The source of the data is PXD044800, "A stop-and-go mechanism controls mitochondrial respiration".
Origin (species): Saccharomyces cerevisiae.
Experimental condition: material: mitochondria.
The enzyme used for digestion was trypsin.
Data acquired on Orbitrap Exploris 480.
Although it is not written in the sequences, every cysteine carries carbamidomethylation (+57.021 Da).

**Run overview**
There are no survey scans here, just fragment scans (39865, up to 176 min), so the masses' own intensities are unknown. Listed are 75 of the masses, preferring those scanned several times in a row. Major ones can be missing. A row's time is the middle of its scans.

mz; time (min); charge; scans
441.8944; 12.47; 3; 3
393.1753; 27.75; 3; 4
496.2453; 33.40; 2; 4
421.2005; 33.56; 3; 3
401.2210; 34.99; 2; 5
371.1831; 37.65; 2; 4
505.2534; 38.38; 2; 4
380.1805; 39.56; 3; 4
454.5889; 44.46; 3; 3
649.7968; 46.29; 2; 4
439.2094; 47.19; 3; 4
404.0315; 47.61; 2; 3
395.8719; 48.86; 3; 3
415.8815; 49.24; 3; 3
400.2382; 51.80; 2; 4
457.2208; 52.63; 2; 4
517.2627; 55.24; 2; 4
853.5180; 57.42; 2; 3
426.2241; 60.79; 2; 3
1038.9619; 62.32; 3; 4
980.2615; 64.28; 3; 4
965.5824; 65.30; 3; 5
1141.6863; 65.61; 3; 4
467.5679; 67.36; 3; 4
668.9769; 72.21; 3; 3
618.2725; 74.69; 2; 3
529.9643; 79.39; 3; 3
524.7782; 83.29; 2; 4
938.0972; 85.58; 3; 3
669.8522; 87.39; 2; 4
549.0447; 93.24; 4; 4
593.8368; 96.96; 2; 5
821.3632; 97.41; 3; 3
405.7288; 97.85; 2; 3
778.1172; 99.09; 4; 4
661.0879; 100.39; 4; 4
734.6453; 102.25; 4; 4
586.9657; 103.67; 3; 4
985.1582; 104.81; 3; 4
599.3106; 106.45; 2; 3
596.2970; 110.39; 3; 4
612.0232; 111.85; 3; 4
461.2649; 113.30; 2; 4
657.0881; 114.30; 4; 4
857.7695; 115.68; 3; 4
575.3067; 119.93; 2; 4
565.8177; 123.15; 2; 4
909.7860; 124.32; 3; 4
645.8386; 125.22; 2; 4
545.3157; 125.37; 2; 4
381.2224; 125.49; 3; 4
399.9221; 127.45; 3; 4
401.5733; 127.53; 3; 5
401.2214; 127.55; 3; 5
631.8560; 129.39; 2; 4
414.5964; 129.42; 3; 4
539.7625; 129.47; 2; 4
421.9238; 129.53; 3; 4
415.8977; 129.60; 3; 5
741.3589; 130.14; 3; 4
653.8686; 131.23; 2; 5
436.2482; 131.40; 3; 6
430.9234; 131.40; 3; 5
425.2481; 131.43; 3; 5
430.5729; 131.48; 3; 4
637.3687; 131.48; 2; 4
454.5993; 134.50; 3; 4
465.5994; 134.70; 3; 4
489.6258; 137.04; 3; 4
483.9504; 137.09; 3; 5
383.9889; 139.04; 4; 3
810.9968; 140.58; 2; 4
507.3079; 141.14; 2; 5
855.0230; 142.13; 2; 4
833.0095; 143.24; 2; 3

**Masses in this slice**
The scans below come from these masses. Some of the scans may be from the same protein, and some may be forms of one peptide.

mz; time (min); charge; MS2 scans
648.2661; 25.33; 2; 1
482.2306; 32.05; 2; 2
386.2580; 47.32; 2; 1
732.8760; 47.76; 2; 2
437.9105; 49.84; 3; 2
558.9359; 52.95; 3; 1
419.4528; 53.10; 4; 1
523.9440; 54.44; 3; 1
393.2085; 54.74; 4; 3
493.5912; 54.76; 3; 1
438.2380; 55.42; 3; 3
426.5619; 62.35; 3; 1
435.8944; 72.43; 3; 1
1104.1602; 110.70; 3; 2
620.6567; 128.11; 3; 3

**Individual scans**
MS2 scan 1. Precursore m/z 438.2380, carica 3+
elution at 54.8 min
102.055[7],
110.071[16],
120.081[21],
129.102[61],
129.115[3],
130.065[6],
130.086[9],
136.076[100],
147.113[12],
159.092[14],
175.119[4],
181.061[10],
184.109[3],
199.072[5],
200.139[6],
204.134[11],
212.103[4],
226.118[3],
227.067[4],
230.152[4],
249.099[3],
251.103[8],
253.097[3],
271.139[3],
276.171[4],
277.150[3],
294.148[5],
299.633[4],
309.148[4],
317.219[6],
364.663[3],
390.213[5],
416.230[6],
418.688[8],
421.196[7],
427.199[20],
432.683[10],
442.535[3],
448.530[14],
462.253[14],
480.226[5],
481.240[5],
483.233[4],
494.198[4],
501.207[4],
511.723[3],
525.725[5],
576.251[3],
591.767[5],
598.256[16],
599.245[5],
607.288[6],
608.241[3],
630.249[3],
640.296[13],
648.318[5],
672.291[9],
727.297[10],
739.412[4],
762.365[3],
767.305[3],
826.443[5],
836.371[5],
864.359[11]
ID: FKNPSN[Deamidated]GHIIGK
Posterior probability: 95%
Alternative assignments: none in contention
Assignments: 110.07 [immonium H]; 120.08 [immonium F]; 129.10 [y1-H2O]; 130.09 [y1-NH3]; 147.11 [y1]; 204.13 [y2]; 276.17 [b2]; 317.22 [y3]; 390.21 [b3]; 462.25 [y9^2]; 494.20 [internal PSN[Deamidated]GH]; 607.29 [internal PSN[Deamidated]GHI]; 739.41 [y7]; 826.44 [y8]

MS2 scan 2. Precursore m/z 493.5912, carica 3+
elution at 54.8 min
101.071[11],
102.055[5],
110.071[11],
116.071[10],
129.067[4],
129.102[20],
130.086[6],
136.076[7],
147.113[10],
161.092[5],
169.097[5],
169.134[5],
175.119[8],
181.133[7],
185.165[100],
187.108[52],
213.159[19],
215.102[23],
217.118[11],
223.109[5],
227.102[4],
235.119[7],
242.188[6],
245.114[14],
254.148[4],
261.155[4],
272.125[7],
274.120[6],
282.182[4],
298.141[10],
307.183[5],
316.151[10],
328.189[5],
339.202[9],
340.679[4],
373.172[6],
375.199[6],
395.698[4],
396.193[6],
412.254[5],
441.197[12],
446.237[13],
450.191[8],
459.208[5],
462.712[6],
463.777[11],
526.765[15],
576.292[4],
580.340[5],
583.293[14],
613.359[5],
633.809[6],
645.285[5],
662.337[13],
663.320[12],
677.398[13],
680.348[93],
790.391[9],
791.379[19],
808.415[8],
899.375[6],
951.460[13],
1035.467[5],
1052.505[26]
ID: LVDVTE[Methyl]QPHANNK
Posterior probability: 90%
Alternative assignments: none in contention
Assignments: 101.07 [immonium Q]; 110.07 [immonium H]; 129.10 [y1-H2O]; 130.09 [y1-NH3]; 147.11 [y1]; 185.17 [a2]; 187.11 [internal VD-CO]; 213.16 [b2]; 215.10 [internal VD]; 217.12 [internal TE[Methyl]-CO]; 227.10 [internal TE[Methyl]-H2O]; 235.12 [internal PH]; 245.11 [internal TE[Methyl]]; 261.16 [y2]; 272.13 [internal E[Methyl]Q]; 298.14 [internal DVT-H2O]; 316.15 [internal DVT]; 328.19 [b3]; 340.68 [y6^2]; 373.17 [internal TE[Methyl]Q]; 375.20 [y3]; 396.19 [y7-NH3^2]; 446.24 [y4]; 459.21 [internal DVTE[Methyl]]; 526.77 [y9^2]; 576.29 [y10^2]; 583.29 [y5]; 633.81 [y11^2]; 663.32 [y6-NH3]; 680.35 [y6]; 791.38 [y7-NH3]; 808.42 [y7]; 951.46 [y8]; 1035.47 [y9-NH3]; 1052.51 [y9]

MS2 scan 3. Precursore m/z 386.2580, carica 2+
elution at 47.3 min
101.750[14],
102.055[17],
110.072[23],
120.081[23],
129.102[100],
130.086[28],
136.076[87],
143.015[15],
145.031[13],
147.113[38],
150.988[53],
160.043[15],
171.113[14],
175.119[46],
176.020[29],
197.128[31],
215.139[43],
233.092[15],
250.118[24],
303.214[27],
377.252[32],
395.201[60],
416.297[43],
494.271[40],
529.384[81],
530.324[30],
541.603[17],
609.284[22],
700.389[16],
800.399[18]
ID: none found

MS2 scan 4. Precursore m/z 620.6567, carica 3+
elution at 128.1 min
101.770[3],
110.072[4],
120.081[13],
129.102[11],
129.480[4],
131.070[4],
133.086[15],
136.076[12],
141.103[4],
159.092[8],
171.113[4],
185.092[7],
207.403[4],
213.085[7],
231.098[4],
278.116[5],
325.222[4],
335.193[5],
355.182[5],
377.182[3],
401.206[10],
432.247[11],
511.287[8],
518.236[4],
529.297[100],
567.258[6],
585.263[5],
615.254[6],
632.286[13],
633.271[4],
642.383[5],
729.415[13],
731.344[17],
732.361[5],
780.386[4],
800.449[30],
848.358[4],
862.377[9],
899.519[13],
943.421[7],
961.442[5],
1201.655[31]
ID: ETPAWYNVVASIPPSTK
Posterior probability: 99%
Alternative assignments: none in contention
Assignments: 129.10 [y1-H2O]; 136.08 [immonium Y]; 159.09 [y3-H2O^2]; 171.11 [internal VA]; 185.09 [internal PS]; 213.09 [b2-H2O]; 231.10 [b2]; 278.12 [internal YN]; 335.19 [y3]; 377.18 [internal YNV]; 432.25 [y4]; 511.29 [y5-H2O]; 518.24 [internal PAWY]; 529.30 [y5]; 567.26 [b5-H2O]; 585.26 [b5]; 632.29 [internal PAWYN]; 642.38 [y6]; 729.42 [y7]; 800.45 [y8]; 862.38 [b7]; 899.52 [y9]; 961.44 [b8]

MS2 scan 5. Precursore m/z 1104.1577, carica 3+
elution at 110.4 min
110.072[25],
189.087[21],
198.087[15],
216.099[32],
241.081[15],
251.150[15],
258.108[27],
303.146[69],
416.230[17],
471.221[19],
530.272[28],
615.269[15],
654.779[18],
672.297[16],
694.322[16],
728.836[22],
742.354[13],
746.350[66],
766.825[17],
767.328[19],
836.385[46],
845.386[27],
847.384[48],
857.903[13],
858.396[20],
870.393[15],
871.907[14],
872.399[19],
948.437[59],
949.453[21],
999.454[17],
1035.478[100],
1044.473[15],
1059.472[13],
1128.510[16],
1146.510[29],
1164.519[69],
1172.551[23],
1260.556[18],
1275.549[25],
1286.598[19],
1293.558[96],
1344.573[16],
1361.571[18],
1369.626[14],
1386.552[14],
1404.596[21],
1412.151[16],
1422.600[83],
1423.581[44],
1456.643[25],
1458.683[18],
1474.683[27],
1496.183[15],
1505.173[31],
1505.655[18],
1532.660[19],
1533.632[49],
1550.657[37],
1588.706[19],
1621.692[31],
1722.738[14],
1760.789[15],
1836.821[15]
ID: TSNPAGSWKDDTTLNTAQEEESTTSENLHF
Posterior probability: 99%
Alternative assignments: none in contention
Assignments: 110.07 [immonium H]; 189.09 [b2]; 198.09 [internal NT-H2O]; 216.10 [internal NT]; 251.15 [internal LH]; 258.11 [internal QE]; 303.15 [y2]; 416.23 [y3]; 471.22 [b5]; 530.27 [y4]; 615.27 [b7]; 672.30 [b13-H2O^2]; 728.84 [b14-H2O^2]; 746.35 [y6]; 766.83 [y13-H2O^2]; 767.33 [y13-NH3^2]; 836.39 [b16-H2O^2]; 845.39 [b16^2]; 847.38 [y7]; 871.91 [b17-H2O^2]; 872.40 [b17-NH3^2]; 948.44 [y8]; 1035.48 [y9]; 1044.47 [b10]; 1146.51 [y10-H2O]; 1164.52 [y10]; 1260.56 [b12]; 1275.55 [y11-H2O]; 1293.56 [y11]; 1344.57 [b13-NH3]; 1361.57 [b13]; 1404.60 [y12-H2O]; 1422.60 [y12]; 1456.64 [b14-H2O]; 1474.68 [b14]; 1496.18 [y27-NH3^2]; 1532.66 [y13-H2O]; 1533.63 [y13-NH3]; 1550.66 [y13]; 1588.71 [b15]; 1621.69 [y14]; 1722.74 [y15]; 1760.79 [b17]; 1836.82 [y16]

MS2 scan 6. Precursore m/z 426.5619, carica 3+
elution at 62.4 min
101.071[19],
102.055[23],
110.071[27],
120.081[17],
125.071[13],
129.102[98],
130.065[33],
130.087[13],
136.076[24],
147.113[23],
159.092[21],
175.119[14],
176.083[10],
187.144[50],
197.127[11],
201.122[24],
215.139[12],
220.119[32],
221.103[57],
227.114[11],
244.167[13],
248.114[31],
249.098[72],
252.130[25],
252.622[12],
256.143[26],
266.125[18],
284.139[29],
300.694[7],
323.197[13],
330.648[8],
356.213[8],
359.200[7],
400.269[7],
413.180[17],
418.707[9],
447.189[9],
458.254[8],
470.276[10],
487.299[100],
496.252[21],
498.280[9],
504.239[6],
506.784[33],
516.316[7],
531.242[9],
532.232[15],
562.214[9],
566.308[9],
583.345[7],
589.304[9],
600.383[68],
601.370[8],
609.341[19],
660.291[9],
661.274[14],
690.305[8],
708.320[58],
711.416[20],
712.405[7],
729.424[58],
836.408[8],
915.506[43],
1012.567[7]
ID: QHPWELSRPK
Posterior probability: 99%
Alternative assignments: none in contention
Assignments: 101.07 [a1]; 102.06 [immonium E]; 110.07 [immonium H]; 129.10 [y1-H2O]; 130.09 [y1-NH3]; 147.11 [y1]; 159.09 [immonium W]; 201.12 [internal LS]; 244.17 [y2]; 248.11 [b2-H2O]; 249.10 [b2-NH3]; 256.14 [internal PW-CO]; 266.13 [b2]; 284.14 [internal PW]; 300.69 [y5^2]; 330.65 [b5-H2O^2]; 356.21 [y6-H2O^2]; 400.27 [y3]; 413.18 [internal PWE]; 458.25 [y7^2]; 470.28 [y4-NH3]; 487.30 [y4]; 506.78 [y8^2]; 531.24 [b4-H2O]; 532.23 [b4-NH3]; 566.31 [y9-H2O^2]; 583.35 [y5-NH3]; 600.38 [y5]; 660.29 [b5-H2O]; 661.27 [b5-NH3]; 711.42 [y6-H2O]; 712.41 [y6-NH3]; 729.42 [y6]; 915.51 [y7]; 1012.57 [y8]

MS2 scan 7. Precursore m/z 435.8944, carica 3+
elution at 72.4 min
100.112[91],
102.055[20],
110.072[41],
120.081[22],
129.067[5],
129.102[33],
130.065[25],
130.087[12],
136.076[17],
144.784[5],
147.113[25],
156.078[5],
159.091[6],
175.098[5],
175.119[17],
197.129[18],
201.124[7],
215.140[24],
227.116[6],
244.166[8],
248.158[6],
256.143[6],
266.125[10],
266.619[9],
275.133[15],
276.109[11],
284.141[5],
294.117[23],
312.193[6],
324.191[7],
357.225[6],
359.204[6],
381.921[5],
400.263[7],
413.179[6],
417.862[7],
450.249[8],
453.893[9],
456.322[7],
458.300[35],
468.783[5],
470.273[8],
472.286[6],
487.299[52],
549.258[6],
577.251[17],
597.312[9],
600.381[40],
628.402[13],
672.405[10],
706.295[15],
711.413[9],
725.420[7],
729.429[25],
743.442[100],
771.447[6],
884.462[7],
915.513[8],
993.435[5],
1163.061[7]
Relative to scan 6, the neutral mass is about 28.00 Da heavier. Shared peaks include scan 6's y1, y2, y3, y4, y5, y6 and y7. Moved by the same mass: that scan's b2 to 294.12.
ID: [Formyl]-QHPWELSRPK
Posterior probability: 85%
Alternative assignments: none in contention
Assignments: 102.06 [immonium E]; 110.07 [immonium H]; 129.07 [a1]; 129.10 [y1-H2O]; 130.09 [y1-NH3]; 147.11 [y1]; 159.09 [immonium W]; 244.17 [y2]; 266.13 [a2]; 276.11 [b2-H2O]; 294.12 [b2]; 357.23 [internal LSR]; 400.26 [y3]; 413.18 [internal PWE]; 470.27 [y4-NH3]; 487.30 [y4]; 549.26 [a4]; 577.25 [b4]; 600.38 [y5]; 706.30 [b5]; 711.41 [y6-H2O]; 729.43 [y6]; 915.51 [y7]

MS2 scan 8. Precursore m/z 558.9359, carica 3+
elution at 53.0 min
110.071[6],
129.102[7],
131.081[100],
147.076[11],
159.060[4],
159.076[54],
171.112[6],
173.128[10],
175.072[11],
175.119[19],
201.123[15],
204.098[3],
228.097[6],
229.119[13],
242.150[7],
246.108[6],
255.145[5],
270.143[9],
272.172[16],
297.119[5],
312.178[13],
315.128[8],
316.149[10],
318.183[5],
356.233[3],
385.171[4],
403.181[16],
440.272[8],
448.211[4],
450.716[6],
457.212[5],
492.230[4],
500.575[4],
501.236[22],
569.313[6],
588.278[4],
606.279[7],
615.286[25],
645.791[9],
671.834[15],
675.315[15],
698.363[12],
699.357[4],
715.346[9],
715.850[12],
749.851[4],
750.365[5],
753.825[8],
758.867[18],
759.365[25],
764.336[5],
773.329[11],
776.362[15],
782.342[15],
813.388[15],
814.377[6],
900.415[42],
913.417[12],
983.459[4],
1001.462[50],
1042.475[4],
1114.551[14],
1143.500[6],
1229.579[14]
ID: SASSLDLTSDEEKHR
Posterior probability: 99%
Alternative assignments: none in contention
Assignments: 110.07 [immonium H]; 131.08 [a2]; 147.08 [internal SS-CO]; 159.08 [b2]; 173.13 [internal SL-CO]; 175.07 [internal SS]; 175.12 [y1]; 201.12 [internal SL]; 228.10 [b3-H2O]; 229.12 [internal LD]; 246.11 [b3]; 312.18 [y2]; 315.13 [b4-H2O]; 316.15 [internal SLD]; 403.18 [internal SSLD]; 440.27 [y3]; 450.72 [y7^2]; 492.23 [y8-H2O^2]; 501.24 [y8^2]; 569.31 [y4]; 606.28 [y10-H2O^2]; 615.29 [y10^2]; 671.83 [y11^2]; 698.36 [y5]; 715.35 [y12^2]; 715.85 [y12^2 iso1]; 749.85 [y13-H2O^2]; 758.87 [y13^2]; 759.37 [y13^2 iso1]; 813.39 [y6]; 900.42 [y7]; 983.46 [y8-H2O]; 1001.46 [y8]; 1114.55 [y9]; 1229.58 [y10]

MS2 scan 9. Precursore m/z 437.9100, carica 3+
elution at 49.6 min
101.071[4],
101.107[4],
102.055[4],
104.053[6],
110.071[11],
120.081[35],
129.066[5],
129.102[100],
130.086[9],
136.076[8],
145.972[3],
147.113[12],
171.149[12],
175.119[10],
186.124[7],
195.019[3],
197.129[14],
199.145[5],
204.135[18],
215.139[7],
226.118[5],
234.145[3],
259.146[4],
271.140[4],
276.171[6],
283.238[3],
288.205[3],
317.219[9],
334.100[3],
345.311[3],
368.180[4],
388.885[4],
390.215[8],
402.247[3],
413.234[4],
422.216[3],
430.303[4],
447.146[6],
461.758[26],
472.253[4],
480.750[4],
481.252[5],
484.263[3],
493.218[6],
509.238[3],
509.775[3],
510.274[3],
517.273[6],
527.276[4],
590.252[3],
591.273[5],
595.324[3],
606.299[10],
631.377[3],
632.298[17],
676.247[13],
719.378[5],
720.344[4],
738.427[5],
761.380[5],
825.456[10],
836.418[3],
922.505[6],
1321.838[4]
Against scan 1, the neutral mass is about 0.98 Da lighter. The peaks in common include scan 1's b2, b3, y1, y2 and y3. Shifted by that mass, divided by the ion's charge: that scan's y7 to 738.43, y8 to 825.46, y9^2 to 461.76.
ID: FKNPSNGHIIGK
Posterior probability: 99%
Alternative assignments: none in contention
Assignments: 101.11 [immonium K]; 110.07 [immonium H]; 120.08 [immonium F]; 129.10 [y1-H2O]; 130.09 [y1-NH3]; 147.11 [y1]; 186.12 [y2-H2O]; 204.14 [y2]; 259.15 [b2-NH3]; 276.17 [b2]; 317.22 [y3]; 388.89 [y11^3]; 390.22 [b3]; 413.23 [y8^2]; 422.22 [internal NGHI]; 430.30 [y4]; 461.76 [y9^2]; 493.22 [internal PSNGH]; 509.78 [y10-H2O^2]; 510.27 [y10-H2O^2 iso1]; 606.30 [internal PSNGHI]; 738.43 [y7]; 825.46 [y8]; 922.51 [y9]

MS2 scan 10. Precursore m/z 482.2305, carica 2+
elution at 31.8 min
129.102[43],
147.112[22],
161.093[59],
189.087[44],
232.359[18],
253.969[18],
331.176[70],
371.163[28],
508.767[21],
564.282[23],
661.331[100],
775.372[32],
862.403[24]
ID: TSNPAGSW[Oxidation]K
Posterior probability: 70%
Alternative assignments: none in contention
Assignments: 129.10 [y1-H2O]; 147.11 [y1]; 161.09 [a2]; 189.09 [b2]; 331.18 [y2-H2O]; 564.28 [y5]; 661.33 [y6]; 775.37 [y7]; 862.40 [y8]

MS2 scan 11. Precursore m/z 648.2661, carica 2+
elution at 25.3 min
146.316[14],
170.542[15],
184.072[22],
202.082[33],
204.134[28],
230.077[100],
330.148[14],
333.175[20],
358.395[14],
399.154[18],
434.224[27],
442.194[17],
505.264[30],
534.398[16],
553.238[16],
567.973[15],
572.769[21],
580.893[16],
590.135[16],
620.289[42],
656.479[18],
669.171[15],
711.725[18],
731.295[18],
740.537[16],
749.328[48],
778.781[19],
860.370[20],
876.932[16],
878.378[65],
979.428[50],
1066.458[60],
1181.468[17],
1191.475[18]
ID: NDSTEEDATEGK
Posterior probability: 99%
Alternative assignments: none in contention
Assignments: 202.08 [a2]; 204.13 [y2]; 230.08 [b2]; 333.18 [y3]; 434.22 [y4]; 505.26 [y5]; 620.29 [y6]; 749.33 [y7]; 860.37 [y8-H2O]; 878.38 [y8]; 979.43 [y9]; 1066.46 [y10]; 1181.47 [y11]

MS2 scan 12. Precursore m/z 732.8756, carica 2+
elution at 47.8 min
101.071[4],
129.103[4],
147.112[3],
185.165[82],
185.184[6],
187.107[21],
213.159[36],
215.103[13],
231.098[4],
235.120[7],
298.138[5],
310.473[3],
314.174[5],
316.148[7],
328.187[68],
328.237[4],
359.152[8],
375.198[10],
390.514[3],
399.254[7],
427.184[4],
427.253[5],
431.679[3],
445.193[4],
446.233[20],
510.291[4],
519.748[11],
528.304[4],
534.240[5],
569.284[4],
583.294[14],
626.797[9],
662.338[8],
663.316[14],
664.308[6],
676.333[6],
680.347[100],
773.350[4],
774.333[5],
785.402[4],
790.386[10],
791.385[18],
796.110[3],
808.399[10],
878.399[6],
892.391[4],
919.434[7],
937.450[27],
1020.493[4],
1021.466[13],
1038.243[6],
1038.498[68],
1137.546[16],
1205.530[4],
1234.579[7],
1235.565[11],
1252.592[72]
Compared with scan 2, the neutral mass is about 14.02 Da lighter. Shared peaks include scan 2's b2, b3, y1, y3, y4, y5, y6 and y7. Moved by the same mass, divided by the ion's charge: scan 2's y8 to 937.45, y9 to 1038.50, y9^2 to 519.75, y10^2 to 569.28, y11^2 to 626.80.
ID: LVDVTEQPHANNK
Posterior probability: 99%
Alternative assignments: none in contention
Assignments: 101.07 [immonium Q]; 129.10 [y1-H2O]; 147.11 [y1]; 185.17 [a2]; 187.11 [internal VD-CO]; 213.16 [b2]; 215.10 [internal VD]; 231.10 [internal TE]; 235.12 [internal PH]; 298.14 [internal DVT-H2O]; 316.15 [internal DVT]; 328.19 [b3]; 375.20 [y3]; 427.25 [b4]; 445.19 [internal DVTE]; 446.23 [y4]; 510.29 [b5-H2O]; 519.75 [y9^2]; 528.30 [b5]; 534.24 [internal PHANN]; 569.28 [y10^2]; 583.29 [y5]; 626.80 [y11^2]; 663.32 [y6-NH3]; 676.33 [y12^2]; 680.35 [y6]; 785.40 [b7]; 791.39 [y7-NH3]; 808.40 [y7]; 919.43 [y8-H2O]; 937.45 [y8]; 1020.49 [y9-H2O]; 1021.47 [y9-NH3]; 1038.50 [y9]; 1137.55 [y10]; 1234.58 [y11-H2O]; 1235.57 [y11-NH3]; 1252.59 [y11]

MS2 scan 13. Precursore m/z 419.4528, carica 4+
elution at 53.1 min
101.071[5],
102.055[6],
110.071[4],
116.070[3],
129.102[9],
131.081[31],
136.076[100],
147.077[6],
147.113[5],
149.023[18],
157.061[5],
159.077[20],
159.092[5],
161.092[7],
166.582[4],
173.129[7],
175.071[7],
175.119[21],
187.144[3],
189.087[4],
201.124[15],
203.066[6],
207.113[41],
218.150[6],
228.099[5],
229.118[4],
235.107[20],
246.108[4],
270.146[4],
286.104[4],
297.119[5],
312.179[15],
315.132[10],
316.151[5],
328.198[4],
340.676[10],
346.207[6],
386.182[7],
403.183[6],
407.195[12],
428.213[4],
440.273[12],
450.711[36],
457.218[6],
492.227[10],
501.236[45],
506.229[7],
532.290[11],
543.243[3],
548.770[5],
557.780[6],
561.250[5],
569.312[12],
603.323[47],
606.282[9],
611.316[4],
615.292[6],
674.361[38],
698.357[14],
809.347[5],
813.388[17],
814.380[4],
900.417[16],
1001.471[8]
The same neutral mass as scan 8, in a different charge state and at about the same time. Shared peaks include that scan's y4, y5, y6, y7, y7^2, y8, y8^2 and y10^2.
ID: SASSLDLTSDEEKHR
Posterior probability: 99%
Alternative assignments: none in contention
Assignments: 102.06 [immonium E]; 110.07 [immonium H]; 131.08 [a2]; 147.08 [internal SS-CO]; 157.06 [internal SS-H2O]; 159.08 [b2]; 161.09 [internal TS-CO]; 173.13 [internal SL-CO]; 175.07 [internal SS]; 175.12 [y1]; 189.09 [internal TS]; 201.12 [internal SL]; 203.07 [internal SD]; 228.10 [b3-H2O]; 229.12 [internal LD]; 246.11 [b3]; 312.18 [y2]; 315.13 [b4-H2O]; 316.15 [internal SLD]; 340.68 [y5-H2O^2]; 403.18 [internal SSLD]; 407.20 [y6^2]; 428.21 [b5-H2O]; 440.27 [y3]; 450.71 [y7^2]; 492.23 [y8-H2O^2]; 501.24 [y8^2]; 543.24 [b6-H2O]; 548.77 [y9-H2O^2]; 557.78 [y9^2]; 561.25 [b6]; 569.31 [y4]; 606.28 [y10-H2O^2]; 615.29 [y10^2]; 698.36 [y5]; 813.39 [y6]; 900.42 [y7]; 1001.47 [y8]

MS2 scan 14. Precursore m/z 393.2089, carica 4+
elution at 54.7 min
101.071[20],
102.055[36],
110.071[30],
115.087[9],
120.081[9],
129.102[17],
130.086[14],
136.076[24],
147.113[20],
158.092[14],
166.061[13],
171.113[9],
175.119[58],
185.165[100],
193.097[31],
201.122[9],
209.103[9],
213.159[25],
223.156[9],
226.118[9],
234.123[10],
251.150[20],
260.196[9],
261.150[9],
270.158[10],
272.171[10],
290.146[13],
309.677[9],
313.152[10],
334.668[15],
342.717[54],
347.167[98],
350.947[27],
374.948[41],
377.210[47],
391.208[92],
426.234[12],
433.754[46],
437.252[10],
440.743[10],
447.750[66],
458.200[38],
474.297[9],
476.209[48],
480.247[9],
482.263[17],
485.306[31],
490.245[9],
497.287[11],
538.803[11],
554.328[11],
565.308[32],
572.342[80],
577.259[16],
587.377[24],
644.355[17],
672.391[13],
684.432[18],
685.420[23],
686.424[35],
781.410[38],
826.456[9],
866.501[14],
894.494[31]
ID: IHNRPYLVTEGDR
Posterior probability: 99%
Alternative assignments: none in contention
Assignments: 102.06 [immonium E]; 110.07 [immonium H]; 136.08 [immonium Y]; 158.09 [y1-NH3]; 175.12 [y1]; 223.16 [a2]; 251.15 [b2]; 261.15 [b4^2]; 290.15 [y2]; 309.68 [b5^2]; 347.17 [y3]; 391.21 [b6^2]; 447.75 [b7^2]; 458.20 [y4-H2O]; 476.21 [y4]; 497.29 [b8^2]; 538.80 [b9-H2O^2]; 577.26 [y5]; 781.41 [b6]; 866.50 [a7]; 894.49 [b7]

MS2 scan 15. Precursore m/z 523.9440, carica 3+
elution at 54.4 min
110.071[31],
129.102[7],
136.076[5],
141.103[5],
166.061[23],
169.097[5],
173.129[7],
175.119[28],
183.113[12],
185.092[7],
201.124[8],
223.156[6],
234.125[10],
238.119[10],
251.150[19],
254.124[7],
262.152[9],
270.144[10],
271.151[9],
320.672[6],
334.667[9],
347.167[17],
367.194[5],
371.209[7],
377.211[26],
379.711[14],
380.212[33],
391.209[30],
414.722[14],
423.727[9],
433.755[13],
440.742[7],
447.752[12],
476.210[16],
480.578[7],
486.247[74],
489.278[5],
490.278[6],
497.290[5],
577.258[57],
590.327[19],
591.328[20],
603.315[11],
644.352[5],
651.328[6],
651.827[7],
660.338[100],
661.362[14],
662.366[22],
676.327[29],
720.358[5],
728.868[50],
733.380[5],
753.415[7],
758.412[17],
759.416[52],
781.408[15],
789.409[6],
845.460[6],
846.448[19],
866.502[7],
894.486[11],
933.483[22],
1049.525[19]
The same neutral mass as scan 14, in a different charge state and at about the same time. Shared peaks include that scan's b6, b6^2, b7, b7^2, y1, y3, y4 and y5.
ID: IHNRPYLVTEGDR
Posterior probability: 99%
Alternative assignments: none in contention
Assignments: 110.07 [immonium H]; 136.08 [immonium Y]; 173.13 [internal VT-CO]; 175.12 [y1]; 183.11 [internal VT-H2O]; 201.12 [internal VT]; 223.16 [a2]; 251.15 [b2]; 271.15 [internal NR]; 347.17 [y3]; 391.21 [b6^2]; 447.75 [b7^2]; 476.21 [y4]; 486.25 [y12^3]; 577.26 [y5]; 603.32 [y10^2]; 651.33 [y11-H2O^2]; 651.83 [y11-NH3^2]; 660.34 [y11^2]; 676.33 [y6]; 720.36 [y12-NH3^2]; 728.87 [y12^2]; 753.42 [a6]; 781.41 [b6]; 789.41 [y7]; 866.50 [a7]; 894.49 [b7]; 1049.53 [y9]

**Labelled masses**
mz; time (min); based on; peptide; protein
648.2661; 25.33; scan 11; NDSTEEDATEGK; PSD1
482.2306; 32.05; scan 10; TSNPAGSW[Oxidation]K (uncertain); RSM25, if the peptide is right
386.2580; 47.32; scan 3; unknown; -
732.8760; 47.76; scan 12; LVDVTEQPHANNK; RSM25
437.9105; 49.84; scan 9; FKNPSNGHIIGK; RSM25
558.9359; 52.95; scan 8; SASSLDLTSDEEKHR; PSD1
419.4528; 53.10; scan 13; SASSLDLTSDEEKHR; PSD1
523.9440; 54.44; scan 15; IHNRPYLVTEGDR; MRPL49
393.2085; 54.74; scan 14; IHNRPYLVTEGDR; MRPL49
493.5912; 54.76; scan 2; LVDVTE[Methyl]QPHANNK; RSM25
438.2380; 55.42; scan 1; FKNPSN[Deamidated]GHIIGK; RSM25
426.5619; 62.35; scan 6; QHPWELSRPK; RSM25
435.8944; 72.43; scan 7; [Formyl]-QHPWELSRPK; RSM25
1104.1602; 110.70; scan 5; TSNPAGSWKDDTTLNTAQEEESTTSENLHF; RSM25
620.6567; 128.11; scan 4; ETPAWYNVVASIPPSTK; RSM25

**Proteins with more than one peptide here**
- Scans 1, 2, 4, 5, 6, 7, 9 and 12: 5 peptides of Small ribosomal subunit protein mS23 (RSM25, P40496). These scans cover residues 25-41, 48-72, 111-120 and 235-264 of its 264 residues. Scan 10 may belong here too.
- Scans 8, 11 and 13: 2 peptides of Phosphatidylserine decarboxylase proenzyme 1, mitochondrial (PSD1, P39006). These scans cover residues 98-109 and 251-265 of its 500 residues.